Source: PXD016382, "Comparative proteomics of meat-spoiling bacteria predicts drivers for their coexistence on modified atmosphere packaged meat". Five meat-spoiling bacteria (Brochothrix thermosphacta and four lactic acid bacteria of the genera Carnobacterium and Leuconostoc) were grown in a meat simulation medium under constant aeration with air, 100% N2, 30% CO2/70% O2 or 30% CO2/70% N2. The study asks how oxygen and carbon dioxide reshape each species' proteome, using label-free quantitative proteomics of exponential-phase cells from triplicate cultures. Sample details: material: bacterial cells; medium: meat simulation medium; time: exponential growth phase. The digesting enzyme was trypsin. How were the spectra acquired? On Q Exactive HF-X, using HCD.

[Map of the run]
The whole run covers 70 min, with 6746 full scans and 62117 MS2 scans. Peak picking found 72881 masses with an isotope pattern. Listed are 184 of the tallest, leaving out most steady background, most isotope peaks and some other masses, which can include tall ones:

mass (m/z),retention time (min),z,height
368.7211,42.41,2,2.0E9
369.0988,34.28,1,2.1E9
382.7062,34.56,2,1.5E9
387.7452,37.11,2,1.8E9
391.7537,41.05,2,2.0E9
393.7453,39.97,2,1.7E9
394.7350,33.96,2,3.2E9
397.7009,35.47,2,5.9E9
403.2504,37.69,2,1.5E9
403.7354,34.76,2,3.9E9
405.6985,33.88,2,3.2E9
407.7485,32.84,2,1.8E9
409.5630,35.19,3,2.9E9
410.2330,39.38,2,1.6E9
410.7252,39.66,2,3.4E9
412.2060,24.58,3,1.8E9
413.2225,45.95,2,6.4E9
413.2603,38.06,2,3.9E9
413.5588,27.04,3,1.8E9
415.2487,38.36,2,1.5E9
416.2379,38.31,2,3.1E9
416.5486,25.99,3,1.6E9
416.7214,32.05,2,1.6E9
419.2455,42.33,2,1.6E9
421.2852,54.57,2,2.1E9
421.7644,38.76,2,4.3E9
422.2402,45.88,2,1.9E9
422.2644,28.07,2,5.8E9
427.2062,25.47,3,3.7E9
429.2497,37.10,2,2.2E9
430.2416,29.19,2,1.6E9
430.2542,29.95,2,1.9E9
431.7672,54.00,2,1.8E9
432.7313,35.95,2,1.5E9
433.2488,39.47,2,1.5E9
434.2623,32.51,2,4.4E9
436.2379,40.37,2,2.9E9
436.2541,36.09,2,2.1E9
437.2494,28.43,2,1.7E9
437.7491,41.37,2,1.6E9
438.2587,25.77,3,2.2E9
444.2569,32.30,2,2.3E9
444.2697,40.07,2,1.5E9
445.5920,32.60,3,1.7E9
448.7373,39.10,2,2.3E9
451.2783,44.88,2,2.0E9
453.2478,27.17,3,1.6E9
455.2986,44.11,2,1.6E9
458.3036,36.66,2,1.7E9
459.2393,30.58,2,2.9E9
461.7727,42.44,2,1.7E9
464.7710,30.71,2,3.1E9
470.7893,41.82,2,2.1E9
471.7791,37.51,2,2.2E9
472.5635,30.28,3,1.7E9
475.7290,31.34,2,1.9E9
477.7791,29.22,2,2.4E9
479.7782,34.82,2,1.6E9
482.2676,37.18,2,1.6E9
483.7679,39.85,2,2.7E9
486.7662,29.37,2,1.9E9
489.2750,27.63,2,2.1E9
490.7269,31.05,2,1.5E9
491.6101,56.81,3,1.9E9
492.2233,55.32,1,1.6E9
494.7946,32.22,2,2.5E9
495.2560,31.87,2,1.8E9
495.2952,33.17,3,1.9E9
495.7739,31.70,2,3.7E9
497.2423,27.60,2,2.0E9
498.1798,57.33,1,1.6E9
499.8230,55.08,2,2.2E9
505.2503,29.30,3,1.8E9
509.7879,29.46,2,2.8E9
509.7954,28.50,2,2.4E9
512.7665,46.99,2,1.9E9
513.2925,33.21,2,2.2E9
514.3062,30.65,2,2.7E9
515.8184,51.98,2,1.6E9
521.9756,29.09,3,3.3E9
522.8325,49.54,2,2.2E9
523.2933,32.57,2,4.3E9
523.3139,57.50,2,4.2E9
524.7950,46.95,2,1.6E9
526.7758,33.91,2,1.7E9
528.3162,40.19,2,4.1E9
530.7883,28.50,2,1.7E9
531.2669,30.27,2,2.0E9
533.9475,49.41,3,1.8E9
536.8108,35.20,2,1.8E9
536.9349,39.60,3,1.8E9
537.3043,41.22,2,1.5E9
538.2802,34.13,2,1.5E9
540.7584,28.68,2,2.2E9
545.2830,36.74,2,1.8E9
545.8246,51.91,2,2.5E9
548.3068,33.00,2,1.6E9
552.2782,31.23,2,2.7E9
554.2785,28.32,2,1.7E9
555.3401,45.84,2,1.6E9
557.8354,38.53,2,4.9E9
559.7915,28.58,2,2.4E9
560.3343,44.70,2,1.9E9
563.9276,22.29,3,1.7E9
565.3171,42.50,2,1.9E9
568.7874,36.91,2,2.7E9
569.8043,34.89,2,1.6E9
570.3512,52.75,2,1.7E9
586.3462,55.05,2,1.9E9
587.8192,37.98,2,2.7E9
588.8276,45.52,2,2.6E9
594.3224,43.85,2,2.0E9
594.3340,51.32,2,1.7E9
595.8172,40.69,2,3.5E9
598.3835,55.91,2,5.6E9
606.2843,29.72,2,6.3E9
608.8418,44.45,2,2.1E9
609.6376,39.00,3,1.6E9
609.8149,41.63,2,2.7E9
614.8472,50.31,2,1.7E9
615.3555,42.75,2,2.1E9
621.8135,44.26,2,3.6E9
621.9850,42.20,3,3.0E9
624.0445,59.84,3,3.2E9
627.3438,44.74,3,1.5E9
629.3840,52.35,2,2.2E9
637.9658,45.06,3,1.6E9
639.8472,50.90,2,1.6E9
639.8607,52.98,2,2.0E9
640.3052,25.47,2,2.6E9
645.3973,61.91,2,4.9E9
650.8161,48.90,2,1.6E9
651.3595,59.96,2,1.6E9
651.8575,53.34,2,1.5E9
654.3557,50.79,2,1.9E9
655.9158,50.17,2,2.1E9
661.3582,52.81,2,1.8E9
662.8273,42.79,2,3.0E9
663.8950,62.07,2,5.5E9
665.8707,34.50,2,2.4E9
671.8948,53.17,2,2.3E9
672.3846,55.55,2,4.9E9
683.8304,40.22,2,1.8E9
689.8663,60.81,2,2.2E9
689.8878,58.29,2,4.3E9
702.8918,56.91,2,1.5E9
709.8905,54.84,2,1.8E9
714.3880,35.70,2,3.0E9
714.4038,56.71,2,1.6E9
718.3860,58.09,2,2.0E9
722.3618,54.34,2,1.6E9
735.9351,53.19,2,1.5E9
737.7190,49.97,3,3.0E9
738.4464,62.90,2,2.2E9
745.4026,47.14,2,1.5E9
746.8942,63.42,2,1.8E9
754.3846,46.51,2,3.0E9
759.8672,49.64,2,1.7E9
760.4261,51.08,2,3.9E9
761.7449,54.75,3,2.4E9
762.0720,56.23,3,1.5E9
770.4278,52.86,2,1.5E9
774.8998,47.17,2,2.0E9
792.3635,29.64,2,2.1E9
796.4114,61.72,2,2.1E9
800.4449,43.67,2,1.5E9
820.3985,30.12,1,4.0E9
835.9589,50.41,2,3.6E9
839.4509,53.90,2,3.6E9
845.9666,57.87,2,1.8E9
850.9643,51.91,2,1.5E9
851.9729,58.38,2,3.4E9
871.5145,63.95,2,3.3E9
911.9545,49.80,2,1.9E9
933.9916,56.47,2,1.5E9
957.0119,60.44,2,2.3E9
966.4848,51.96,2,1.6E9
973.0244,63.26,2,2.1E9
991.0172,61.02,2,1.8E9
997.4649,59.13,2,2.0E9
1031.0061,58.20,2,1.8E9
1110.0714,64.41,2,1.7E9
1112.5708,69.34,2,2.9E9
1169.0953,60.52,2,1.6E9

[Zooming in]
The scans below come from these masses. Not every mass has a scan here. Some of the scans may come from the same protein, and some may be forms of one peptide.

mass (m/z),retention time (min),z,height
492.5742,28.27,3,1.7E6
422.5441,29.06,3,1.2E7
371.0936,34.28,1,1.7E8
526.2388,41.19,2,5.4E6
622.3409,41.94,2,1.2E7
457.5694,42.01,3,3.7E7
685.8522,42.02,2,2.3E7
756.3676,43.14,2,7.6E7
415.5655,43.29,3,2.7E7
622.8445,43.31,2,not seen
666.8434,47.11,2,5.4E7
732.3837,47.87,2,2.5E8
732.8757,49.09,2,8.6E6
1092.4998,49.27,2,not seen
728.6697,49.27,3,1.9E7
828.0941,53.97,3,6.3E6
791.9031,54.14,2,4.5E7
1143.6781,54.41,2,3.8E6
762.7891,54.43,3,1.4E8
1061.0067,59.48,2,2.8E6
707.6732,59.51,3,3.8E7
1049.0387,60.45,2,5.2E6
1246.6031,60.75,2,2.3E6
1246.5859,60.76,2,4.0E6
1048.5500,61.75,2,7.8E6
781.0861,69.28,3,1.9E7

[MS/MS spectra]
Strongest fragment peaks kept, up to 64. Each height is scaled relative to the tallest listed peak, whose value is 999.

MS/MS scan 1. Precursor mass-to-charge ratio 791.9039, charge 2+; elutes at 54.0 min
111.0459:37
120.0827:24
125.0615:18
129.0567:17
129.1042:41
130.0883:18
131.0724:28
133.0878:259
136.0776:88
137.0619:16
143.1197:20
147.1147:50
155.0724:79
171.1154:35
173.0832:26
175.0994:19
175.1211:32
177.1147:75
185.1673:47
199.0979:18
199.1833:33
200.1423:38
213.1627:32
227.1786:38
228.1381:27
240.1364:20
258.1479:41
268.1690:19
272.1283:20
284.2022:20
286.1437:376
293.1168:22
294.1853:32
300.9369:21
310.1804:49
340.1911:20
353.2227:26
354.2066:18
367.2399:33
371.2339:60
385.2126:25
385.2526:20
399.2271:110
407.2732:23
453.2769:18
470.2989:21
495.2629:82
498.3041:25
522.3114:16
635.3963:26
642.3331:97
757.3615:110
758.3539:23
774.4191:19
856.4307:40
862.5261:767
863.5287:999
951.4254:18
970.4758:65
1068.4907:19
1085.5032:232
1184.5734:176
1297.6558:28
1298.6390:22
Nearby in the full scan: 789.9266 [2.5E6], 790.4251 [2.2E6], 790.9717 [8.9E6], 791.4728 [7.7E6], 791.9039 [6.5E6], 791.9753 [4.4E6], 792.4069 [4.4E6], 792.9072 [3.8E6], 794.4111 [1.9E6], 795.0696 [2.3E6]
Peak assignments: [(147.11, "y1"), (310.18, "y2"), (495.26, "y4"), (642.33, "y5"), (757.36, "y6"), (856.43, "y7"), (970.48, "y8"), (1085.50, "y9"), (1184.57, "y10"), (1297.66, "y11"), (286.14, "b3"), (399.23, "b4"), (498.30, "b5"), (129.10, "y1-H2O"), (130.09, "y1-NH3"), (258.15, "a3"), (371.23, "a4"), (120.08, "F immonium"), (136.08, "Y immonium")]
Sequence: GDLLVDNVDFGQYK
Confidence in the match: 0.99

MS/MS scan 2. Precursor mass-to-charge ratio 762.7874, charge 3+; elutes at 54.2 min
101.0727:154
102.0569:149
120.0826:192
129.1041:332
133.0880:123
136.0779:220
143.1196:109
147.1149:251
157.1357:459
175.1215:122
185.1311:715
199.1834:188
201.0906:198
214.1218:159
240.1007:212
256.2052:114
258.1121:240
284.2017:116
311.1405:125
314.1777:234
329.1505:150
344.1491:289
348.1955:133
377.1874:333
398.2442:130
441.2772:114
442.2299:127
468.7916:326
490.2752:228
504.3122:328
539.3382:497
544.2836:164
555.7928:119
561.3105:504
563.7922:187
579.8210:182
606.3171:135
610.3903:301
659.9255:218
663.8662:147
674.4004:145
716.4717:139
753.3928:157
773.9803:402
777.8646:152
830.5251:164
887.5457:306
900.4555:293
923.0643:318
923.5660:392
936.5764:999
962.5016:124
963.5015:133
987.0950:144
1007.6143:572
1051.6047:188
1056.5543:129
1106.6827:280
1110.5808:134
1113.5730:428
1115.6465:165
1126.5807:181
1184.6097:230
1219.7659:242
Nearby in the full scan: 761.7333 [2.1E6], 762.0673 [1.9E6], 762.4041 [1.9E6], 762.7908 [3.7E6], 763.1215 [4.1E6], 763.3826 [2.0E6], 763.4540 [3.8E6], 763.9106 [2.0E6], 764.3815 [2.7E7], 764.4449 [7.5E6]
Peak assignments: [(175.12, "y1"), (539.34, "y5"), (936.58, "y9"), (468.79, "y9^2"), (1007.61, "y10"), (504.31, "y10^2"), (1106.68, "y11"), (1219.77, "y12"), (610.39, "y12^2"), (659.93, "y13^2"), (716.47, "y14^2"), (773.98, "y15^2"), (830.53, "y16^2"), (887.55, "y17^2"), (923.06, "y18^2"), (987.10, "y19^2"), (185.13, "b2"), (314.18, "b3"), (157.14, "a2"), (201.09, "internal-AE"), (240.10, "internal-EQ-H2O"), (258.11, "internal-EQ"), (284.20, "internal-LVA"), (311.14, "internal-AEQ-H2O"), (329.15, "internal-AEQ"), (398.24, "internal-PTAK"), (441.28, "internal-LDLV"), (101.07, "Q immonium"), (102.06, "E immonium"), (923.57, "y18^2 isotope")]
Sequence: LAEQANLDLVLVAPTAKPPVAR
Confidence in the match: 0.99

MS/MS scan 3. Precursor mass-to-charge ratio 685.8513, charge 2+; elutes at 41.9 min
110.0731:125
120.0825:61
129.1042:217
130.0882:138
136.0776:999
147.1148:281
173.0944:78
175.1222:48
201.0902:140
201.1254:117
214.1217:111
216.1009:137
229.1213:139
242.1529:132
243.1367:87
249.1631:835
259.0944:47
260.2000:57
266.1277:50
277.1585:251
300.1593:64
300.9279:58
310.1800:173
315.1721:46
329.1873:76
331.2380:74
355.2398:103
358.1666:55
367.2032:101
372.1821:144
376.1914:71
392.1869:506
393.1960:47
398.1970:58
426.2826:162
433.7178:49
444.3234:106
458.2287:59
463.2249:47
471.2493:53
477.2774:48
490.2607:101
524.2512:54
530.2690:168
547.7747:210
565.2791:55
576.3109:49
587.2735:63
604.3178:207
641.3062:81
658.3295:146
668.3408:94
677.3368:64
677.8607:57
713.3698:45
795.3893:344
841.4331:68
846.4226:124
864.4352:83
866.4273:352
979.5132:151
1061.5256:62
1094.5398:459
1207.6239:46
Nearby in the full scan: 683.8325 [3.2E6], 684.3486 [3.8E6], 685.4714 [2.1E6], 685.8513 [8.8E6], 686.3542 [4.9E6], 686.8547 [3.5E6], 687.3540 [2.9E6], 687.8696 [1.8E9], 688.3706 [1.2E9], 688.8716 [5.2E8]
Peak assignments: [(147.11, "y1"), (310.18, "y2"), (367.20, "y3"), (530.27, "y4"), (658.33, "y5"), (795.39, "y6"), (398.20, "y6^2"), (866.43, "y7"), (433.72, "y7^2"), (979.51, "y8"), (490.26, "y8^2"), (1094.54, "y9"), (547.77, "y9^2"), (1207.62, "y10"), (604.32, "y10^2"), (277.16, "b2"), (392.19, "b3"), (576.31, "b5"), (713.37, "b6"), (841.43, "b7"), (1061.53, "b9"), (129.10, "y1-H2O"), (130.09, "y1-NH3"), (641.31, "y5-NH3"), (249.16, "a2"), (677.34, "parent-NH3^2"), (201.13, "internal-LD-CO"), (229.12, "internal-LD"), (266.13, "internal-HQ"), (300.16, "internal-DLA"), (110.07, "H immonium"), (136.08, "Y immonium")]
Sequence: YLDLAHQYGYK
Confidence in the match: 0.99

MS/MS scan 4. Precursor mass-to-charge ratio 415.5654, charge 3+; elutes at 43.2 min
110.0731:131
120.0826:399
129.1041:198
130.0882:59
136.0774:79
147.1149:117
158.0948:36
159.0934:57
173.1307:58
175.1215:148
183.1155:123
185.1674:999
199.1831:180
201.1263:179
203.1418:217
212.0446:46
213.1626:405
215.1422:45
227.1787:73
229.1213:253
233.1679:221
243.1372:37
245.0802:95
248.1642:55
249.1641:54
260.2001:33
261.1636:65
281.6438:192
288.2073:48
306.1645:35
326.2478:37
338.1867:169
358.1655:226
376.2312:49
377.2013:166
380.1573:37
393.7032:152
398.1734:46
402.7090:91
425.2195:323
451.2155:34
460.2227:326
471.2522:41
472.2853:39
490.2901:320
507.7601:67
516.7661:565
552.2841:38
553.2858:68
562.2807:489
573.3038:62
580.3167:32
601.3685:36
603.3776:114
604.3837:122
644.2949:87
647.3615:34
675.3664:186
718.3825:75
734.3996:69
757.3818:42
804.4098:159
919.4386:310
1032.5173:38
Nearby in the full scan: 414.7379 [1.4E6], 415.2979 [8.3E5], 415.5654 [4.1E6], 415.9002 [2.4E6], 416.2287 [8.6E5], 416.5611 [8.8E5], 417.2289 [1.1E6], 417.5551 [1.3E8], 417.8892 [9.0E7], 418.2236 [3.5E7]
Peak assignments: [(175.12, "y1"), (338.19, "y2"), (425.22, "y3"), (562.28, "y4"), (281.64, "y4^2"), (675.37, "y5"), (804.41, "y6"), (402.71, "y6^2"), (919.44, "y7"), (460.22, "y7^2"), (1032.52, "y8"), (516.77, "y8^2"), (573.30, "y9^2"), (213.16, "b2"), (326.25, "b3"), (158.09, "y1-NH3"), (393.70, "y6-H2O^2"), (451.22, "y7-H2O^2"), (507.76, "y8-H2O^2"), (185.17, "a2"), (199.18, "internal-IL-CO"), (201.13, "internal-LD-CO"), (215.14, "internal-EL-CO"), (227.18, "internal-IL"), (229.12, "internal-LD"), (243.14, "internal-EL"), (245.08, "internal-DE"), (358.17, "internal-LDE"), (471.25, "internal-ILDE"), (110.07, "H immonium"), (136.08, "Y immonium")]
Sequence: VILDELHSYR
Confidence in the match: 0.99

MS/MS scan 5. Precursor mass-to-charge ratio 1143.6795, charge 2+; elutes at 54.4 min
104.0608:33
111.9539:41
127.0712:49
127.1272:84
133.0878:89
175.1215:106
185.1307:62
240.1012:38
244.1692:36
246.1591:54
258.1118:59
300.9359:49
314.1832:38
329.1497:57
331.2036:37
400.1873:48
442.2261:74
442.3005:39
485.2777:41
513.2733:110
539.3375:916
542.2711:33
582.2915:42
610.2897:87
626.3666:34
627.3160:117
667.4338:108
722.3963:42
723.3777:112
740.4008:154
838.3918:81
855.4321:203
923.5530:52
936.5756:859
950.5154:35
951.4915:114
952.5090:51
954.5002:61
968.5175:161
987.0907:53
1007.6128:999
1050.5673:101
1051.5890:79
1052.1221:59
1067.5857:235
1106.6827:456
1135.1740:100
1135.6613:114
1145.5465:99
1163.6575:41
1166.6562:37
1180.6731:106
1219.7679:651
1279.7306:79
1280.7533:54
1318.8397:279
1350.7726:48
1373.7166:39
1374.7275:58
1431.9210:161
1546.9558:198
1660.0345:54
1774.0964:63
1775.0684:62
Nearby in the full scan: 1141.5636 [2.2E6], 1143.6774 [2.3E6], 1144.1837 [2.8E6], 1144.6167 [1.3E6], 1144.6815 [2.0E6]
Same neutral mass as scan 2, in a different charge state and at about the same time. The peaks in common include scan 2's b2, y1, y5, y9, y10, y11, y12 and y19^2.
Peak assignments: [(175.12, "y1"), (246.16, "y2"), (539.34, "y5"), (667.43, "y6"), (936.58, "y9"), (1007.61, "y10"), (1106.68, "y11"), (1219.77, "y12"), (1318.84, "y13"), (1431.92, "y14"), (1546.96, "y15"), (1660.03, "y16"), (1774.10, "y17"), (987.09, "y19^2"), (185.13, "b2"), (513.27, "b5"), (627.32, "b6"), (740.40, "b7"), (855.43, "b8"), (968.52, "b9"), (1067.59, "b10"), (1180.67, "b11"), (1279.73, "b12"), (1350.77, "b13"), (610.29, "b6-NH3"), (722.40, "b7-H2O"), (723.38, "b7-NH3"), (951.49, "b9-NH3"), (1050.57, "b10-NH3"), (485.28, "a5"), (1135.17, "parent-NH3^2"), (240.10, "internal-EQ-H2O"), (258.11, "internal-EQ"), (329.15, "internal-AEQ"), (400.19, "internal-AEQA")]
Sequence: LAEQANLDLVLVAPTAKPPVAR
Confidence in the match: 0.99

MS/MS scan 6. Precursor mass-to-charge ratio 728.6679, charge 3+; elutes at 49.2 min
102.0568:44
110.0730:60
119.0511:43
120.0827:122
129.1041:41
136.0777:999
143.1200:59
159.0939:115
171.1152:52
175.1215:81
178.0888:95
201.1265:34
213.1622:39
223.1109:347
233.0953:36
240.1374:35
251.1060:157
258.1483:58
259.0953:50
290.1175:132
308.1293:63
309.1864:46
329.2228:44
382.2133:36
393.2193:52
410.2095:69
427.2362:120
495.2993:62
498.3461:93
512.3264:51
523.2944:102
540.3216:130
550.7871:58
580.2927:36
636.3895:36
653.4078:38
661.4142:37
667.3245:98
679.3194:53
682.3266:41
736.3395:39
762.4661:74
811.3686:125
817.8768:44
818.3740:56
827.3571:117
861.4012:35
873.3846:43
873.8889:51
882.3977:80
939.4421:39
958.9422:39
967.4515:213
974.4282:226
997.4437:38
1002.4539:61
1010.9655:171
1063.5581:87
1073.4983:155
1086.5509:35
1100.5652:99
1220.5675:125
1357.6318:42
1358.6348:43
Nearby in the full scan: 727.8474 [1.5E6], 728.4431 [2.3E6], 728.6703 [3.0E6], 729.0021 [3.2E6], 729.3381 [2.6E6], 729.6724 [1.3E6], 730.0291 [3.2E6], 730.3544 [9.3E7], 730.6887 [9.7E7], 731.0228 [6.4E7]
Peak assignments: [(175.12, "y1"), (580.29, "y4"), (667.32, "y5"), (974.43, "y7"), (1073.50, "y8"), (1220.57, "y9"), (736.34, "y11^2"), (817.88, "y12^2"), (882.40, "y13^2"), (967.45, "y15^2"), (1010.97, "y16^2"), (251.11, "b2"), (308.13, "b3"), (1357.63, "b11"), (679.32, "b11^2"), (873.38, "y13-H2O^2"), (873.89, "y13-NH3^2"), (958.94, "y15-NH3^2"), (1002.45, "y16-NH3^2"), (233.10, "b2-H2O"), (290.12, "b3-H2O"), (223.11, "a2"), (143.12, "internal-GL-CO"), (171.12, "internal-GL"), (240.14, "internal-SGL-H2O"), (258.15, "internal-SGL"), (102.06, "E immonium"), (110.07, "H immonium"), (120.08, "F immonium"), (136.08, "Y immonium"), (818.37, "y12^2 isotope"), (1358.63, "b11 isotope")]
Sequence: YSGLEYNHFVFC(+57.02)SNQYR
Confidence in the match: 0.99

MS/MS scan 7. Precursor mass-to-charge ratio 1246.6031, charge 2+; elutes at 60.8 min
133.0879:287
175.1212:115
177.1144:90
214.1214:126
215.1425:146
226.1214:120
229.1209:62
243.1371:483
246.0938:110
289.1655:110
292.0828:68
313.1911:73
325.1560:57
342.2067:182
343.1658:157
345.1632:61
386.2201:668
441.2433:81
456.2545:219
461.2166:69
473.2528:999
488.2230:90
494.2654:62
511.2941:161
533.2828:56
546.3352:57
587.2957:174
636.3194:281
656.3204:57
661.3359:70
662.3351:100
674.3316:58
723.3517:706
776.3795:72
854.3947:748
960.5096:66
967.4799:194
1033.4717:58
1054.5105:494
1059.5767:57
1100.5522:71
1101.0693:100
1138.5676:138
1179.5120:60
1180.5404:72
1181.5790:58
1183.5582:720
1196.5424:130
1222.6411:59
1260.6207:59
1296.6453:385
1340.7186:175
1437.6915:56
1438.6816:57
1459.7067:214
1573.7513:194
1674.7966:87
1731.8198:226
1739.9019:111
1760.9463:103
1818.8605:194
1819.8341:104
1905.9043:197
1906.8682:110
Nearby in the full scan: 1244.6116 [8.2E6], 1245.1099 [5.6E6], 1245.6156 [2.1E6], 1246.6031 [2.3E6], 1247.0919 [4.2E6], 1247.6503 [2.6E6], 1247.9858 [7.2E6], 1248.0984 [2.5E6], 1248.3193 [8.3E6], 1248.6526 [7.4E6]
Peak assignments: [(175.12, "y1"), (289.17, "y2"), (386.22, "y3"), (473.25, "y4"), (636.32, "y5"), (723.35, "y6"), (854.39, "y7"), (967.48, "y8"), (1054.51, "y9"), (1183.56, "y10"), (1296.65, "y11"), (1459.71, "y12"), (1573.75, "y13"), (1674.80, "y14"), (1731.82, "y15"), (1818.86, "y16"), (1905.90, "y17"), (243.14, "b2"), (342.21, "b3"), (456.25, "b4"), (587.30, "b5"), (674.33, "b6"), (1033.47, "b10"), (1196.54, "b11"), (1438.68, "b13"), (656.32, "b6-H2O"), (1179.51, "b11-NH3"), (215.14, "a2"), (214.12, "internal-VN"), (229.12, "internal-EV"), (246.09, "internal-NM"), (325.16, "internal-EVN-H2O"), (343.17, "internal-EVN"), (345.16, "internal-VNM")]
Sequence: IEVNMSSGTNYIESIMSYSPNR
Confidence in the match: 0.90

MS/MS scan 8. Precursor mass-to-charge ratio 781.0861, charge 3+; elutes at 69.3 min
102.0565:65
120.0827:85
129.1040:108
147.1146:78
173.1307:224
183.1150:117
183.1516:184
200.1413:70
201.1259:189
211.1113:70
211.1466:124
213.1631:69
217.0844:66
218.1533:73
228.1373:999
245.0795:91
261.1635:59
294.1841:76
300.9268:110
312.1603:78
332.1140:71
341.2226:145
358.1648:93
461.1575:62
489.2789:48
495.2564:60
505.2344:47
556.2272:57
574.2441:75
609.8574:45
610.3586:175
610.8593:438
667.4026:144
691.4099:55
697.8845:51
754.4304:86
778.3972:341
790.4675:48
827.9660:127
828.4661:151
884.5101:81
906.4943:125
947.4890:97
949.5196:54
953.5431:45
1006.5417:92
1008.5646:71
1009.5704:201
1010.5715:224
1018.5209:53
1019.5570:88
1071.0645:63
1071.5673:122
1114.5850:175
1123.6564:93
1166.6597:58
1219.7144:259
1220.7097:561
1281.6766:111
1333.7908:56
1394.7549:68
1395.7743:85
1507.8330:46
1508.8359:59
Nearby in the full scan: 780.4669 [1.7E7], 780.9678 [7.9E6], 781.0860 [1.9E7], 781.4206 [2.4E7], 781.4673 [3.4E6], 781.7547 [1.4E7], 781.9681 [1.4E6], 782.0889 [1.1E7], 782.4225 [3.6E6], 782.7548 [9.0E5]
Peak assignments: [(147.11, "y1"), (294.18, "y2"), (495.26, "y4"), (778.40, "y6"), (906.49, "y7"), (1166.66, "y9"), (1281.68, "y10"), (1394.75, "y11"), (697.88, "y11^2"), (1507.83, "y12"), (754.43, "y12^2"), (827.97, "y13^2"), (884.51, "y14^2"), (1006.54, "y16^2"), (1071.06, "y17^2"), (1114.59, "y18^2"), (201.13, "b2"), (574.24, "b5"), (947.49, "b8"), (129.10, "y1-H2O"), (183.12, "b2-H2O"), (312.16, "b3-H2O"), (556.23, "b5-H2O"), (173.13, "a2"), (332.11, "internal-SED"), (358.16, "internal-DEL"), (461.16, "internal-SEDE"), (489.28, "internal-FLLD"), (505.23, "internal-DELF"), (102.06, "E immonium"), (120.08, "F immonium"), (828.47, "y13^2 isotope"), (1071.57, "y17^2 isotope"), (1508.84, "y12 isotope")]
Sequence: ISEDELFLLDFLKPWSNFK
Confidence in the match: 0.99

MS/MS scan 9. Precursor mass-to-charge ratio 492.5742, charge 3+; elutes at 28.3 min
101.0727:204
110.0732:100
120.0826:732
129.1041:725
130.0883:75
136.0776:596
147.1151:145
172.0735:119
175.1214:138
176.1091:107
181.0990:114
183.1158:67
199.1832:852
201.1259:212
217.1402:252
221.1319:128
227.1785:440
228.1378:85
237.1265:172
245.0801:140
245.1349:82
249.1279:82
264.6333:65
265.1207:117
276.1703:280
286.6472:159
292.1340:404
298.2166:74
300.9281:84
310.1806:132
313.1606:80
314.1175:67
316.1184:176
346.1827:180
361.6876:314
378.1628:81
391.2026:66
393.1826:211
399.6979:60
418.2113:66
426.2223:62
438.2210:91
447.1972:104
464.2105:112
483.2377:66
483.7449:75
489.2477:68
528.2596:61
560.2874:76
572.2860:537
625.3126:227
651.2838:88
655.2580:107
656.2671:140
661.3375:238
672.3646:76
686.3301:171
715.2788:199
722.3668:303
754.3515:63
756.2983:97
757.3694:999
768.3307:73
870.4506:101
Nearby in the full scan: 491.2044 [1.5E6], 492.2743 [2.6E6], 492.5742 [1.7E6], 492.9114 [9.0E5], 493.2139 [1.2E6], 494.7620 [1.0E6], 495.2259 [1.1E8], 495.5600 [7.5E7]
Peak assignments: [(175.12, "y1"), (276.17, "y2"), (391.20, "y3"), (528.26, "y4"), (264.63, "y4^2"), (625.31, "y5"), (313.16, "y5^2"), (722.37, "y6"), (361.69, "y6^2"), (438.22, "y11^3"), (754.35, "b6"), (316.12, "internal-DEA"), (110.07, "H immonium"), (120.08, "F immonium"), (136.08, "Y immonium")]
Sequence: YKDEAFPPHDTR
Confidence in the match: 0.90
Probable co-eluting peptide: IIANPEGNR, 2+, precursor 492.27. Ions: b2 227.18, b3 298.22, y5 572.29, y6 686.33, y7 757.37, y8 870.45

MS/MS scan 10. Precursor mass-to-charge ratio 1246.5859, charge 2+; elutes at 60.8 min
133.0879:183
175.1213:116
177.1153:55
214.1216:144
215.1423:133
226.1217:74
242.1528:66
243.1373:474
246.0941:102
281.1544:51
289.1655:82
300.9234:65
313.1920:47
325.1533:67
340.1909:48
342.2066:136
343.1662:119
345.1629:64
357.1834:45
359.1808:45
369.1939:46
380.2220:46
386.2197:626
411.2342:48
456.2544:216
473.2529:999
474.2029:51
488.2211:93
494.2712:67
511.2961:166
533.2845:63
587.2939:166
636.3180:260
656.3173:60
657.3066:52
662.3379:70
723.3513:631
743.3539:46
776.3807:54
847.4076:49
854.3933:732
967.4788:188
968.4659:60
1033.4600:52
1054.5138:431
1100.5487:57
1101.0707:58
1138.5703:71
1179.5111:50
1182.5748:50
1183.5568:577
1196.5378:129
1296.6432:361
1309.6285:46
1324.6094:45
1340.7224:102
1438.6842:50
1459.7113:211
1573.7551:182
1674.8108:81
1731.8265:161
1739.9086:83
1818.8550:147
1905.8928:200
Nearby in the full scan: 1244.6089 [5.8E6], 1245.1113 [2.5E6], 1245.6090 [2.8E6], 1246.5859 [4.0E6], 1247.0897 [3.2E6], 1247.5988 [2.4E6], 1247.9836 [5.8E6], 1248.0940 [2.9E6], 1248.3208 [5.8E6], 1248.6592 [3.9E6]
Same precursor as scan 7 and at about the same time. Recurring here: that scan's y10, y11, y12, y13, y14, y15, y16 and y17.
Peak assignments: [(175.12, "y1"), (289.17, "y2"), (386.22, "y3"), (473.25, "y4"), (636.32, "y5"), (723.35, "y6"), (854.39, "y7"), (967.48, "y8"), (1054.51, "y9"), (1183.56, "y10"), (1296.64, "y11"), (1459.71, "y12"), (1573.76, "y13"), (1674.81, "y14"), (1731.83, "y15"), (1818.86, "y16"), (1905.89, "y17"), (243.14, "b2"), (342.21, "b3"), (456.25, "b4"), (587.29, "b5"), (1196.54, "b11"), (1309.63, "b12"), (369.19, "y3-NH3"), (656.32, "b6-H2O"), (657.31, "b6-NH3"), (743.35, "b7-H2O"), (1179.51, "b11-NH3"), (215.14, "a2"), (214.12, "internal-VN"), (246.09, "internal-NM"), (325.15, "internal-EVN-H2O"), (343.17, "internal-EVN"), (345.16, "internal-VNM")]
Sequence: IEVNMSSGTNYIESIMSYSPNR
Confidence in the match: 0.90

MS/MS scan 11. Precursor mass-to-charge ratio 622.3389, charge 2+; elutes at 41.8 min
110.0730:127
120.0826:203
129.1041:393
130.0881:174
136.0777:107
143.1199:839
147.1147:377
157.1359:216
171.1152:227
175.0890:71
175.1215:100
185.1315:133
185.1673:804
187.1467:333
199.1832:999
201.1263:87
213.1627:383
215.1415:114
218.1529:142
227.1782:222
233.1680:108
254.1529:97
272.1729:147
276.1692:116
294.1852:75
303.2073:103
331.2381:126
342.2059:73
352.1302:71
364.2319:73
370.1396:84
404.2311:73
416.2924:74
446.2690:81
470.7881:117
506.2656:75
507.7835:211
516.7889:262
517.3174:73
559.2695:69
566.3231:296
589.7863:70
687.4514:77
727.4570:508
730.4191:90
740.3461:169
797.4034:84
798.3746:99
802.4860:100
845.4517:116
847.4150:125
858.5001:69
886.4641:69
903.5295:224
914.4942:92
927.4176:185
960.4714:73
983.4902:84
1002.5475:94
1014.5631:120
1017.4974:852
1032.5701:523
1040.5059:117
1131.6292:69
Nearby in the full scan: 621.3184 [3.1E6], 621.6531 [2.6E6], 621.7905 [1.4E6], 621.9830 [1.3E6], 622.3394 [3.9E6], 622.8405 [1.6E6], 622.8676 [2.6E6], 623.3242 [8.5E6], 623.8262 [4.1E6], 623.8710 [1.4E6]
Peak assignments: [(147.11, "y1"), (303.21, "y3"), (416.29, "y4"), (730.42, "y7"), (845.45, "y8"), (960.47, "y9"), (1017.50, "y10"), (227.18, "b2"), (129.10, "y1-H2O"), (130.09, "y1-NH3"), (199.18, "a2")]
Sequence: LIGDDGEQLGVK
Confidence in the match: 0.99
Probable co-eluting peptide: GITINTSHIEYETETR, 3+, precursor 621.98. Ions: b2 171.12, y1 175.12, y2 276.17, y4 506.27, y6 798.37, y7 927.42, y8 1040.51

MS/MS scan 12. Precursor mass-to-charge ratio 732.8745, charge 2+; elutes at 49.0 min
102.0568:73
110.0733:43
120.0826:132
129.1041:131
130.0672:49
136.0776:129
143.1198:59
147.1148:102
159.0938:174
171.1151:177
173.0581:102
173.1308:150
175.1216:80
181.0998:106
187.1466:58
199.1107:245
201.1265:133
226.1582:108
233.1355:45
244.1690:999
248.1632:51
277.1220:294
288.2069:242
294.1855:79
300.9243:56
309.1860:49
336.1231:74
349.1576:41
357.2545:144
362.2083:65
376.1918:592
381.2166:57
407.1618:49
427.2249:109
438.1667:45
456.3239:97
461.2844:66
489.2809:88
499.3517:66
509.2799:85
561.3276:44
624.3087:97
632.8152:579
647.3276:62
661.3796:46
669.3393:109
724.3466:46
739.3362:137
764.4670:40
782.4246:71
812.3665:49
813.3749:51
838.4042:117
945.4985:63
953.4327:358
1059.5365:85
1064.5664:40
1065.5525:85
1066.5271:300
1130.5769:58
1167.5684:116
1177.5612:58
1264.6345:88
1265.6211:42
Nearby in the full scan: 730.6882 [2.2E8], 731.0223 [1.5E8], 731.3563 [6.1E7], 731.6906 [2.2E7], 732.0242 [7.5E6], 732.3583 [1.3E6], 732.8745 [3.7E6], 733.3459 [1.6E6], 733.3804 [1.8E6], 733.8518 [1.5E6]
Peak assignments: [(147.11, "y1"), (248.16, "y2"), (362.21, "y3"), (509.28, "y4"), (624.31, "y5"), (739.34, "y6"), (838.40, "y7"), (953.43, "y8"), (1066.53, "y9"), (1167.57, "y10"), (632.82, "y11^2"), (201.13, "b2"), (129.10, "y1-H2O"), (381.22, "b4-H2O"), (173.13, "a2"), (427.22, "internal-PTID"), (120.08, "F immonium")]
Sequence: LSPTIDVN(+0.98)DFNTK
Confidence in the match: 0.99

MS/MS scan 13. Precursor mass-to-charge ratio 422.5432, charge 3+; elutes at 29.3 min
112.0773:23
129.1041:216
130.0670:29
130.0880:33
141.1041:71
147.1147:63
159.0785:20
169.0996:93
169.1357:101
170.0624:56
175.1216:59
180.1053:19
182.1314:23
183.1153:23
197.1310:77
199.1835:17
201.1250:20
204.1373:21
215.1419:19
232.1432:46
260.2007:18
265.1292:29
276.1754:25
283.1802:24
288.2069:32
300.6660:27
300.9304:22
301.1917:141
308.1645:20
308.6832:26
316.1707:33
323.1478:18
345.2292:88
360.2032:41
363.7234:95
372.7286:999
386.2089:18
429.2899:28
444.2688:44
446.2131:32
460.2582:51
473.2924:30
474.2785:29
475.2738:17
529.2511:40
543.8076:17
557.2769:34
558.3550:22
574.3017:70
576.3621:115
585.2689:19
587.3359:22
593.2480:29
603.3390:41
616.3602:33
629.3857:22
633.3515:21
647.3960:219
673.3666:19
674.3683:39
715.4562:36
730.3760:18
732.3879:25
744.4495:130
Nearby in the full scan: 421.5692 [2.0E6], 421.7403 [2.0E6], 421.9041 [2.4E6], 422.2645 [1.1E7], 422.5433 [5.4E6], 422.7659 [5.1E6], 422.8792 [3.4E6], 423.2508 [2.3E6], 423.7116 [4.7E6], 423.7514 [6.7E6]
Peak assignments: [(175.12, "y1"), (288.21, "y2"), (345.23, "y3"), (460.26, "y4"), (574.30, "y5"), (673.37, "y6"), (446.21, "b4"), (593.25, "b5"), (557.28, "y5-NH3"), (182.13, "b2-H2O"), (183.12, "b2-NH3"), (529.25, "b5-CH4SO")]
Sequence: AKDMM(+15.99)VNDGIR
Confidence in the match: 0.80
Also possible: AKDM(+15.99)MVNDGIR (prob. 0.05)

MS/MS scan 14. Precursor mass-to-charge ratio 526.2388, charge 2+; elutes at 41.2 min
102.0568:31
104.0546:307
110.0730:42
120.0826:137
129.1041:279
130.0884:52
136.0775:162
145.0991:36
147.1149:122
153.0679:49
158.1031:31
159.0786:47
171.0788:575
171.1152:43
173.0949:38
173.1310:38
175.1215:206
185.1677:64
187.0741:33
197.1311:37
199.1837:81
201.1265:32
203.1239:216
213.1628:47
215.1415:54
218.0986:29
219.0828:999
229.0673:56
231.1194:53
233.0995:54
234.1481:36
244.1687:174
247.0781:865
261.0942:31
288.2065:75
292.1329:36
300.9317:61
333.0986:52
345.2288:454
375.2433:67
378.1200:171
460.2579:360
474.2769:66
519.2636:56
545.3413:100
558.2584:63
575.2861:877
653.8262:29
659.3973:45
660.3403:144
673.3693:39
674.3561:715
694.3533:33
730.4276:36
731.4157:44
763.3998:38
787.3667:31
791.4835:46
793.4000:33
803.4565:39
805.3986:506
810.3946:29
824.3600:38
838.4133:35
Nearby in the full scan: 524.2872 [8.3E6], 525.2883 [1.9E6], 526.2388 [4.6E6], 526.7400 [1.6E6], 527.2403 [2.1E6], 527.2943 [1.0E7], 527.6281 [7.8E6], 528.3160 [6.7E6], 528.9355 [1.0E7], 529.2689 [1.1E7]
Peak assignments: [(175.12, "y1"), (288.21, "y2"), (345.23, "y3"), (460.26, "y4"), (575.29, "y5"), (674.36, "y6"), (805.40, "y7"), (247.08, "b2"), (378.12, "b3"), (558.26, "y5-NH3"), (229.07, "b2-H2O"), (219.08, "a2"), (171.12, "internal-GI"), (203.12, "internal-MV-CO"), (231.12, "internal-MV"), (104.05, "M immonium")]
Sequence: DMMVN(+0.98)DGIR
Confidence in the match: 0.99

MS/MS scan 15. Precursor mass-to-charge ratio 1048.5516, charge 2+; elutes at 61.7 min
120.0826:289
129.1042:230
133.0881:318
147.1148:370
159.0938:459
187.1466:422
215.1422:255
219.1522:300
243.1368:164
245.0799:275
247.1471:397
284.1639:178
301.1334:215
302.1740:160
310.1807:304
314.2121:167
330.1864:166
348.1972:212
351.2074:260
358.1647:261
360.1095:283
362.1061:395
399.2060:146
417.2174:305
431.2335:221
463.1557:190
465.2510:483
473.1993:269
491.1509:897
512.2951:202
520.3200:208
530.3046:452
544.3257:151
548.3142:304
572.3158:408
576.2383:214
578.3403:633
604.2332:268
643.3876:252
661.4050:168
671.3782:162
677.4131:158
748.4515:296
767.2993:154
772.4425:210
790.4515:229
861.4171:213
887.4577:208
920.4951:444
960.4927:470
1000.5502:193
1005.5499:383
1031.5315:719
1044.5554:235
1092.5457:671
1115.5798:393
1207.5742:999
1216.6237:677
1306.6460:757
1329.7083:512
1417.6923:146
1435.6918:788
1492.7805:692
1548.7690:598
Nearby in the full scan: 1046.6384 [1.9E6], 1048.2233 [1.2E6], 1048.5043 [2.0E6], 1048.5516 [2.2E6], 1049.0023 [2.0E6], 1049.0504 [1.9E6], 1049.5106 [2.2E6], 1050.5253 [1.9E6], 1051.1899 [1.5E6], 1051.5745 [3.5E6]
Peak assignments: [(147.11, "y1"), (351.21, "y3"), (465.25, "y4"), (578.34, "y5"), (677.41, "y6"), (748.45, "y7"), (920.50, "y9"), (1092.55, "y11"), (1207.57, "y12"), (1306.65, "y13"), (1435.69, "y14"), (1548.77, "y15"), (247.15, "b2"), (348.20, "b3"), (548.31, "b5"), (661.41, "b6"), (790.45, "b7"), (129.10, "y1-H2O"), (330.19, "b3-H2O"), (417.22, "b4-H2O"), (530.30, "b5-H2O"), (643.39, "b6-H2O"), (219.15, "a2"), (520.32, "a5"), (284.16, "internal-TSL-H2O"), (302.17, "internal-TSL"), (314.21, "internal-SLL"), (120.08, "F immonium")]
Sequence: VFTSLLEVDGDGDAVLNGFK
Confidence in the match: 0.90
Probable co-eluting peptide: MDDEIYLTDLTDVYVYK, 2+, precursor 1048.51. Ions: y2 310.18, b3 362.11, b4 491.15, y4 572.32, b5 604.23, b6 767.30, y7 887.46, y8 1000.55, y9 1115.58, y10 1216.62, y11 1329.71, y12 1492.78

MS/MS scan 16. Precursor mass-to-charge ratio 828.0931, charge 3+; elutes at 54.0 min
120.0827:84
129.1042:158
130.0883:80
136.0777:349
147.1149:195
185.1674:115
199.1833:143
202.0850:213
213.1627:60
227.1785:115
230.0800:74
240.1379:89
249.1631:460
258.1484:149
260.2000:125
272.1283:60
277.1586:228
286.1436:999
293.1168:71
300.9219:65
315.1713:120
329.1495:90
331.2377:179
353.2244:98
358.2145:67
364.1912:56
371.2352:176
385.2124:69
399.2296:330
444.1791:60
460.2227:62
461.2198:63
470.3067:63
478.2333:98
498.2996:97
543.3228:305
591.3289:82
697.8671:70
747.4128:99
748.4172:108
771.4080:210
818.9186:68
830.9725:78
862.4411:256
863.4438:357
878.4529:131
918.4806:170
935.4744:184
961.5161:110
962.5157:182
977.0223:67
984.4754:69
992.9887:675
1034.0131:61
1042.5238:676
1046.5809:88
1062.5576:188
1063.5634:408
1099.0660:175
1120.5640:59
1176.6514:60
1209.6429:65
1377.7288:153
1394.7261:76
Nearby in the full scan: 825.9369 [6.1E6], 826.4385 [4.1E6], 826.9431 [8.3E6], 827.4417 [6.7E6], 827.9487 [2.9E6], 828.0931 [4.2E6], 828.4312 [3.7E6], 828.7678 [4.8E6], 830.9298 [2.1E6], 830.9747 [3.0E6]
Against scan 1, the neutral mass is about 899.46 Da heavier. The peaks in common include that scan's b3, b4, b5 and y1. Moved by the same mass: that scan's y2 to 1209.64 (y10 here), y4 to 1394.73 (y12 here).
Peak assignments: [(147.11, "y1"), (260.20, "y2"), (331.24, "y3"), (918.48, "y8"), (1046.58, "y9"), (1209.64, "y10"), (1394.73, "y12"), (697.87, "y12^2"), (771.41, "y13^2"), (878.45, "y15^2"), (935.47, "y16^2"), (992.99, "y17^2"), (1042.52, "y18^2"), (1099.07, "y19^2"), (286.14, "b3"), (399.23, "b4"), (498.30, "b5"), (129.10, "y1-H2O"), (130.09, "y1-NH3"), (984.48, "y17-NH3^2"), (1034.01, "y18-NH3^2"), (258.15, "a3"), (371.24, "a4"), (470.31, "a5"), (185.17, "internal-LV-CO"), (199.18, "internal-LL-CO"), (202.09, "internal-DN-CO"), (213.16, "internal-LV"), (227.18, "internal-LL"), (230.08, "internal-DN"), (315.17, "internal-KGE"), (329.15, "internal-VDN"), (444.18, "internal-DNVD"), (478.23, "internal-YKGE"), (120.08, "F immonium"), (136.08, "Y immonium")]
Sequence: GDLLVDNVDFGQYKGEC(+57.02)QIALK
Confidence in the match: 0.99

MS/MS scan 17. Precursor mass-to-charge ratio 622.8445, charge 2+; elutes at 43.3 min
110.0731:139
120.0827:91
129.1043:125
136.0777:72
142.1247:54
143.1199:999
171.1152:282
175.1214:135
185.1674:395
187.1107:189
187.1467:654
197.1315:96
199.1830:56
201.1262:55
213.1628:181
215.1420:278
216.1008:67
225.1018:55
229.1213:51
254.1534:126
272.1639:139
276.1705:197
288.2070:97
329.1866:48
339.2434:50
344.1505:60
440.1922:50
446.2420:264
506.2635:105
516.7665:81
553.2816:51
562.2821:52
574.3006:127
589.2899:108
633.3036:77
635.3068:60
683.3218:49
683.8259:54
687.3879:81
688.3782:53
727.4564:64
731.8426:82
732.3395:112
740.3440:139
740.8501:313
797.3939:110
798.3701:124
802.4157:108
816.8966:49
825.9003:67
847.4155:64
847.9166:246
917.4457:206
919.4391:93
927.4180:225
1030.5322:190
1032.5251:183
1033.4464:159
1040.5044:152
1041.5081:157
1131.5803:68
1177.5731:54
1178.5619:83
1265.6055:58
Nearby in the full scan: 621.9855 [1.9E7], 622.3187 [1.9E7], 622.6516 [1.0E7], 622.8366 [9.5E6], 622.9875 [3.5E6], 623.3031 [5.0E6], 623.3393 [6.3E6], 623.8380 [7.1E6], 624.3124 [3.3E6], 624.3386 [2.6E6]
Same neutral mass as scan 4, at another charge and at about the same time. The peaks in common include that scan's b2, y1, y4, y7, y8 and y8^2.
Peak assignments: [(175.12, "y1"), (562.28, "y4"), (919.44, "y7"), (1032.53, "y8"), (516.77, "y8^2"), (213.16, "b2"), (185.17, "a2"), (110.07, "H immonium"), (136.08, "Y immonium")]
Sequence: VILDELHSYR
Confidence in the match: 0.90
Probable co-eluting peptide: GITINTSHIEYETETR, 3+, precursor 621.98. Ions: b2 171.12, b3 272.16, y2 276.17, y4 506.26, y5 635.31, y6 798.37, y7 927.42, y8 1040.50

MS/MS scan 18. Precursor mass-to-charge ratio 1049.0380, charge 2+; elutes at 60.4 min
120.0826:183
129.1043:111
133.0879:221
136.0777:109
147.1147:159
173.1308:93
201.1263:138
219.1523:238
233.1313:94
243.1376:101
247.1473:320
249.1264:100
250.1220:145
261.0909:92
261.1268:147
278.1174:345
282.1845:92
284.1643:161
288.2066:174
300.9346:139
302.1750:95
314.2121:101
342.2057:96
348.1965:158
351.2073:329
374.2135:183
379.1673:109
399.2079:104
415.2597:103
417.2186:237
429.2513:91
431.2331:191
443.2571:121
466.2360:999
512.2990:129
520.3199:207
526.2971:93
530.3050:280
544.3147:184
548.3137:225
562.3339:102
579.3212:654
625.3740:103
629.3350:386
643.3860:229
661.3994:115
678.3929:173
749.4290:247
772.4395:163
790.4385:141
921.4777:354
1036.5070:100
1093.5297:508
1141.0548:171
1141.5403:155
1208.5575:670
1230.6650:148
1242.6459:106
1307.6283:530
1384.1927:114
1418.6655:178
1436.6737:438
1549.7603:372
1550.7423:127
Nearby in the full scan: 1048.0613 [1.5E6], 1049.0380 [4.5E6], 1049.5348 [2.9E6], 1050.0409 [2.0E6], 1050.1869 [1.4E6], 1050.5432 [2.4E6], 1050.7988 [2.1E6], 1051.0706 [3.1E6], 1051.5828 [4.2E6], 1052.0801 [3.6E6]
Compared with scan 15, this peptide measures about 0.97 Da heavier. Shared peaks include scan 15's b2, b3, b5, b6, b7, y1 and y3. Moved by the same mass: scan 15's y4 to 466.24, y5 to 579.32, y6 to 678.39, y7 to 749.43, y9 to 921.48.
Peak assignments: [(147.11, "y1"), (351.21, "y3"), (466.24, "y4"), (579.32, "y5"), (678.39, "y6"), (749.43, "y7"), (921.48, "y9"), (1036.51, "y10"), (1093.53, "y11"), (1208.56, "y12"), (1307.63, "y13"), (1436.67, "y14"), (1549.76, "y15"), (247.15, "b2"), (348.20, "b3"), (548.31, "b5"), (661.40, "b6"), (790.44, "b7"), (129.10, "y1-H2O"), (1418.67, "y14-H2O"), (417.22, "b4-H2O"), (530.31, "b5-H2O"), (643.39, "b6-H2O"), (772.44, "b7-H2O"), (219.15, "a2"), (520.32, "a5"), (173.13, "internal-SL-CO"), (201.13, "internal-SL"), (243.14, "internal-LE"), (249.13, "internal-FT"), (284.16, "internal-TSL-H2O"), (302.18, "internal-TSL"), (314.21, "internal-SLL"), (342.21, "internal-LEV"), (415.26, "internal-TSLL"), (443.26, "internal-SLLE"), (120.08, "F immonium")]
Sequence: VFTSLLEVDGDGDAVLN(+0.98)GFK
Confidence in the match: 0.99

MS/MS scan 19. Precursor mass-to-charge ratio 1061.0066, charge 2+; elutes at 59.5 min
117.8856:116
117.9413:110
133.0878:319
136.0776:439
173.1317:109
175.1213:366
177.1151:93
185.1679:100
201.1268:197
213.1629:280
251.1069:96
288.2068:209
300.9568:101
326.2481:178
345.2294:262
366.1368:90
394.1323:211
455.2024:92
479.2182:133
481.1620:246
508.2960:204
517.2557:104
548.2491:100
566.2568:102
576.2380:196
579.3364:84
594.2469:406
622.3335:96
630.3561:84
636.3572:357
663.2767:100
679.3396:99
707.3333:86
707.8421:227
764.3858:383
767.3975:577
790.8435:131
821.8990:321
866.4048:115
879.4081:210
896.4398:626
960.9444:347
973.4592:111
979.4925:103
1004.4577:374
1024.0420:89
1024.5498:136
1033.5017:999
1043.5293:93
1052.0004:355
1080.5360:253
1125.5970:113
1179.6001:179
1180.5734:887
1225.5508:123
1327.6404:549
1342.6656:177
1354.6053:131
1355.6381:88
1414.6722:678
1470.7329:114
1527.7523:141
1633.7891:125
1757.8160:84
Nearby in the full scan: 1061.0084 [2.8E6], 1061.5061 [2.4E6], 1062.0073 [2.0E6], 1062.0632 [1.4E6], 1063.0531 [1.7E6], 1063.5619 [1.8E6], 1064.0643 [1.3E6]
Peak assignments: [(175.12, "y1"), (288.21, "y2"), (345.23, "y3"), (508.30, "y4"), (579.34, "y5"), (636.36, "y6"), (767.40, "y7"), (896.44, "y8"), (1033.50, "y9"), (517.26, "y9^2"), (1180.57, "y10"), (1327.64, "y11"), (1414.67, "y12"), (707.84, "y12^2"), (1527.75, "y13"), (764.39, "y13^2"), (821.90, "y14^2"), (1757.82, "y15"), (879.41, "y15^2"), (960.94, "y16^2"), (1004.46, "y17^2"), (201.13, "b2"), (479.22, "b4"), (594.25, "b5"), (707.33, "b6"), (1354.61, "b11"), (576.24, "b5-H2O"), (173.13, "a2"), (566.26, "a5"), (679.34, "a6"), (1052.00, "parent-H2O^2"), (251.11, "internal-SY"), (366.14, "internal-SYD"), (394.13, "internal-YDD"), (481.16, "internal-SYDD"), (136.08, "Y immonium")]
Sequence: ISYDDLSFFHEMGAYGIR
Confidence in the match: 0.99
Probable co-eluting peptide: VLLYYQYVTIEDGAEFAK, 2+, precursor 1061.55. Ions: b2 213.16, b3 326.25, y8 866.40, y9 979.49, y10 1080.54, y11 1179.60, y12 1342.67, y13 1470.73, y14 1633.79

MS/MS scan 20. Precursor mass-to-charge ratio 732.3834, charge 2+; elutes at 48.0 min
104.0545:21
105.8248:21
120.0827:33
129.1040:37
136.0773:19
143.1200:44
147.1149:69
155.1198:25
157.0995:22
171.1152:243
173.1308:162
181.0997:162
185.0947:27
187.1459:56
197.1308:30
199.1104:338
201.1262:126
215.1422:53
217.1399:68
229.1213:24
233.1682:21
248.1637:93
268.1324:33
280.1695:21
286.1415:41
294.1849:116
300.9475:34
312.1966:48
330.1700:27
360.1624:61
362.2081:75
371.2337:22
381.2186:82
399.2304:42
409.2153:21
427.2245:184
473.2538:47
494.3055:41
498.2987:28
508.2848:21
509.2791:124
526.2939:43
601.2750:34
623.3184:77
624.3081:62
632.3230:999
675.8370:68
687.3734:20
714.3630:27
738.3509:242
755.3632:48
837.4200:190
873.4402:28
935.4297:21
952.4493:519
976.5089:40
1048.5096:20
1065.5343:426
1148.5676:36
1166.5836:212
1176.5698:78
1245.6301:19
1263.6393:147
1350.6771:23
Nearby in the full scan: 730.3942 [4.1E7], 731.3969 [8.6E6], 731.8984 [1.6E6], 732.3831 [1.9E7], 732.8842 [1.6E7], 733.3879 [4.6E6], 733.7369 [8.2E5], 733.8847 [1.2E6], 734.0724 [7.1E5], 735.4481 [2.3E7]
Compared with scan 12, the neutral mass is about 0.98 Da lighter. Recurring here: that scan's b2, y1, y2, y3, y4 and y5. Shifted by that mass: scan 12's y6 to 738.35, y7 to 837.42, y8 to 952.45, y9 to 1065.53, y10 to 1166.58.
Peak assignments: [(147.11, "y1"), (248.16, "y2"), (362.21, "y3"), (509.28, "y4"), (624.31, "y5"), (738.35, "y6"), (837.42, "y7"), (952.45, "y8"), (1065.53, "y9"), (1166.58, "y10"), (1263.64, "y11"), (632.32, "y11^2"), (1350.68, "y12"), (675.84, "y12^2"), (201.13, "b2"), (399.23, "b4"), (129.10, "y1-H2O"), (935.43, "y8-NH3"), (1048.51, "y9-NH3"), (1148.57, "y10-H2O"), (1245.63, "y11-H2O"), (623.32, "y11-H2O^2"), (280.17, "b3-H2O"), (381.22, "b4-H2O"), (494.31, "b5-H2O"), (173.13, "a2"), (371.23, "a4"), (157.10, "internal-SP-CO"), (171.12, "internal-PT-CO"), (181.10, "internal-PT-H2O"), (185.09, "internal-SP"), (187.15, "internal-TI-CO"), (197.13, "internal-TI-H2O"), (199.11, "internal-PT"), (215.14, "internal-TI"), (229.12, "internal-ID"), (268.13, "internal-SPT-H2O"), (286.14, "internal-SPT"), (294.18, "internal-PTI-H2O"), (312.20, "internal-PTI"), (330.17, "internal-TID"), (427.22, "internal-PTID"), (526.29, "internal-PTIDV"), (120.08, "F immonium")]
Sequence: LSPTIDVNDFNTK
Confidence in the match: 0.99

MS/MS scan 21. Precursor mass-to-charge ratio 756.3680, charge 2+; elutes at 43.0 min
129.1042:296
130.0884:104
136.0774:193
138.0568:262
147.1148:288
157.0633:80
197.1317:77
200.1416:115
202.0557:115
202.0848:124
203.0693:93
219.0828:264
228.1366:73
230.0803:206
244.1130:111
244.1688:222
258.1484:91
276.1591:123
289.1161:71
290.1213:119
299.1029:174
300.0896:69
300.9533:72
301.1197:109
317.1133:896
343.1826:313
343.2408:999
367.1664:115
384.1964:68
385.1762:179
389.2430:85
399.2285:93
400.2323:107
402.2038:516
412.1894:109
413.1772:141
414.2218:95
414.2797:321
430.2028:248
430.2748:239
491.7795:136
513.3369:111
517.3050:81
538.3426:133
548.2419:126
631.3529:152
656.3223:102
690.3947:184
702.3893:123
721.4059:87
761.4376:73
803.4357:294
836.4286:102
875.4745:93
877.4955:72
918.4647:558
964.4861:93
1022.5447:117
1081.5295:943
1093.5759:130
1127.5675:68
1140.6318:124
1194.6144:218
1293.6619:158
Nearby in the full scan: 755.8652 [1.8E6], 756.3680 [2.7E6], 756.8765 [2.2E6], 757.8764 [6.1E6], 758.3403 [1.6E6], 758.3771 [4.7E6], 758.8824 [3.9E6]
Peak assignments: [(147.11, "y1"), (430.27, "y4"), (690.39, "y6"), (875.47, "y8"), (1022.54, "y9"), (1093.58, "y10"), (1293.66, "y12"), (219.08, "b2"), (290.12, "b3"), (129.10, "y1-H2O"), (130.09, "y1-NH3"), (136.08, "Y immonium")]
Sequence: AM(+15.99)AEAFNAPYPSVK
Confidence in the match: 0.90

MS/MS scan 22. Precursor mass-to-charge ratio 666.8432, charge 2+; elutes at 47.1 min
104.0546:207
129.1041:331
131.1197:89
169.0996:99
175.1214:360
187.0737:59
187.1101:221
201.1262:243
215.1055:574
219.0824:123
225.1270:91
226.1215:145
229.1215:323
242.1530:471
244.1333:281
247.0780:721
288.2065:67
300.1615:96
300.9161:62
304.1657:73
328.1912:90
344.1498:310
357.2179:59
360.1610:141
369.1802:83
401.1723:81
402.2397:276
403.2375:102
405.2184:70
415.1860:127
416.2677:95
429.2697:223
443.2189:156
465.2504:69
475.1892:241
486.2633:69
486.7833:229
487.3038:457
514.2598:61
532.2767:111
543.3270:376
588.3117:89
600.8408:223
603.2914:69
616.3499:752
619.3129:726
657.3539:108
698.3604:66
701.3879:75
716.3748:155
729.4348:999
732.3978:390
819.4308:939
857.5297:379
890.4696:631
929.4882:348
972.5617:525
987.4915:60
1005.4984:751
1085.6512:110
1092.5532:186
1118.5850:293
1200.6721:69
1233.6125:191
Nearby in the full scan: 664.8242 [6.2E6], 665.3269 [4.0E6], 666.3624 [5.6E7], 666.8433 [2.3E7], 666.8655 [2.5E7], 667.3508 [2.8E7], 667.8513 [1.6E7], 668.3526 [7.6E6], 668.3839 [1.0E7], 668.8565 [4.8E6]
Peak assignments: [(175.12, "y1"), (304.17, "y2"), (403.24, "y3"), (532.28, "y4"), (619.31, "y5"), (732.40, "y6"), (819.43, "y7"), (890.47, "y8"), (1005.50, "y9"), (1118.59, "y10"), (1233.61, "y11"), (215.11, "b2"), (328.19, "b3"), (443.22, "b4"), (514.26, "b5"), (987.49, "y9-H2O"), (187.11, "a2"), (486.26, "a5"), (300.16, "internal-LDA"), (344.15, "internal-DLD"), (415.19, "internal-DLDA")]
Sequence: VDLDASISEVER
Confidence in the match: 0.99
Probable co-eluting peptide: MDIDKLEAQIR, 2+, precursor 666.36. Ions: b2 247.08, y2 288.21, b3 360.16, y3 416.27, b4 475.19, y4 487.30, b5 603.29, y5 616.35, b6 716.37, y6 729.43, y7 857.53, y8 972.56, y9 1085.65, y10 1200.67

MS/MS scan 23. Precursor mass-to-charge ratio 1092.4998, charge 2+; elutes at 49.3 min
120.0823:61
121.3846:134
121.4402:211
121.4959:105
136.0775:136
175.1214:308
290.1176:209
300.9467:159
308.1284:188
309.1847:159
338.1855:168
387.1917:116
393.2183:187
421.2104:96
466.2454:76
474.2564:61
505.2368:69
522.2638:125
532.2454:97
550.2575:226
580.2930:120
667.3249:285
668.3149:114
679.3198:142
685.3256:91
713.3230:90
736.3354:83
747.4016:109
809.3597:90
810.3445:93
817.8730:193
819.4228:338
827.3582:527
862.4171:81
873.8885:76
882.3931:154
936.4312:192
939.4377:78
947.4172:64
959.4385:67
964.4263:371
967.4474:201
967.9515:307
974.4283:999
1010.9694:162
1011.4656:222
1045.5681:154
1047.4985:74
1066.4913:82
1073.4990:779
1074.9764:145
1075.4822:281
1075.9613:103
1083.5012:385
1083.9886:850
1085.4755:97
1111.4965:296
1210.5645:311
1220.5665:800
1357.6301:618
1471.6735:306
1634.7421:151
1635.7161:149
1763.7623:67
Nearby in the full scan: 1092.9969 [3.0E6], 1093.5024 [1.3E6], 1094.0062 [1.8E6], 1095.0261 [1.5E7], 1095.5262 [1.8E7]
Same neutral mass as scan 6, at another charge and at about the same time. Shared peaks include scan 6's y7, y8, y9, y11^2, y12^2, y13^2, y15^2 and y16^2.
Peak assignments: [(175.12, "y1"), (338.19, "y2"), (466.25, "y3"), (580.29, "y4"), (667.32, "y5"), (974.43, "y7"), (1073.50, "y8"), (1220.57, "y9"), (1471.67, "y11"), (736.34, "y11^2"), (1634.74, "y12"), (817.87, "y12^2"), (1763.76, "y13"), (882.39, "y13^2"), (967.45, "y15^2"), (1010.97, "y16^2"), (308.13, "b3"), (421.21, "b4"), (550.26, "b5"), (713.32, "b6"), (827.36, "b7"), (964.43, "b8"), (1111.50, "b9"), (1210.56, "b10"), (1357.63, "b11"), (679.32, "b11^2"), (873.89, "y13-NH3^2"), (290.12, "b3-H2O"), (532.25, "b5-H2O"), (809.36, "b7-H2O"), (810.34, "b7-NH3"), (393.22, "a4"), (522.26, "a5"), (685.33, "a6"), (936.43, "a8"), (1083.50, "parent-H2O^2"), (1083.99, "parent-NH3^2"), (387.19, "internal-SGLE"), (120.08, "F immonium"), (136.08, "Y immonium"), (967.95, "y15^2 isotope"), (1011.47, "y16^2 isotope")]
Sequence: YSGLEYNHFVFC(+57.02)SNQYR
Confidence in the match: 0.99

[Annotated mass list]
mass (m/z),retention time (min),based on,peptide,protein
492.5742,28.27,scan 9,YKDEAFPPHDTR,DUF871 domain-containing protein (A0A7Z8G538)
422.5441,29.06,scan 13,AKDMM(+15.99)VNDGIR (site uncertain),infC
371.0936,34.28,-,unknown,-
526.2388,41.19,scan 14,DMMVN(+0.98)DGIR,infC
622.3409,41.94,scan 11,LIGDDGEQLGVK,infC
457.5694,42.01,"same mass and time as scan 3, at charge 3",YLDLAHQYGYK,DUF871 domain-containing protein (A0A7Z8G538)
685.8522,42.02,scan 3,YLDLAHQYGYK,DUF871 domain-containing protein (A0A7Z8G538)
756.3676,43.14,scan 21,AM(+15.99)AEAFNAPYPSVK,DUF871 domain-containing protein (A0A7Z8G538)
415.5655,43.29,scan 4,VILDELHSYR,DUF871 domain-containing protein (A0A7Z8G538)
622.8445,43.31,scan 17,VILDELHSYR,DUF871 domain-containing protein (A0A7Z8G538)
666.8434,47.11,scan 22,VDLDASISEVER,DUF871 domain-containing protein (A0A7Z8G538)
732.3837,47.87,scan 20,LSPTIDVNDFNTK,infC
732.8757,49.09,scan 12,LSPTIDVN(+0.98)DFNTK,infC
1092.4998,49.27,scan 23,YSGLEYNHFVFC(+57.02)SNQYR,DUF871 domain-containing protein (A0A7Z8G538)
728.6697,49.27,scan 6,YSGLEYNHFVFC(+57.02)SNQYR,DUF871 domain-containing protein (A0A7Z8G538)
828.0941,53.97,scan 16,GDLLVDNVDFGQYKGEC(+57.02)QIALK,DUF871 domain-containing protein (A0A7Z8G538)
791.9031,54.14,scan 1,GDLLVDNVDFGQYK,DUF871 domain-containing protein (A0A7Z8G538)
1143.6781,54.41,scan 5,LAEQANLDLVLVAPTAKPPVAR,infC
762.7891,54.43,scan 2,LAEQANLDLVLVAPTAKPPVAR,infC
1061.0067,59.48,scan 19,ISYDDLSFFHEMGAYGIR,DUF871 domain-containing protein (A0A7Z8G538)
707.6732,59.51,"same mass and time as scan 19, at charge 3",ISYDDLSFFHEMGAYGIR,DUF871 domain-containing protein (A0A7Z8G538)
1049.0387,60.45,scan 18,VFTSLLEVDGDGDAVLN(+0.98)GFK,DUF871 domain-containing protein (A0A7Z8G538)
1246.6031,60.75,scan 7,IEVNMSSGTNYIESIMSYSPNR,DUF871 domain-containing protein (A0A7Z8G538)
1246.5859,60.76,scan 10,IEVNMSSGTNYIESIMSYSPNR,DUF871 domain-containing protein (A0A7Z8G538)
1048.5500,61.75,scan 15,VFTSLLEVDGDGDAVLNGFK,DUF871 domain-containing protein (A0A7Z8G538)
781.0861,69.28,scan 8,ISEDELFLLDFLKPWSNFK,DUF871 domain-containing protein (A0A7Z8G538)

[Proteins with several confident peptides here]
- Scans 1, 3, 4, 6, 7, 8, 9, 10, 15, 16, 17, 18, 19, 21, 22 and 23: 12 peptides of DUF871 domain-containing protein (CKN69_07580, A0A7Z8G538). These scans cover residues 21-31, 33-52, 79-96, 118-139, 153-169, 236-261, 263-272, 289-300, 305-326 and 340-358 of its 363 residues.
- Scans 2, 5, 11, 12, 13, 14 and 20: 5 peptides of Translation initiation factor IF-3 (infC, A0A2R7ZZZ8). These scans cover residues 4-14, 20-31, 39-60 and 92-104 of its 173 residues.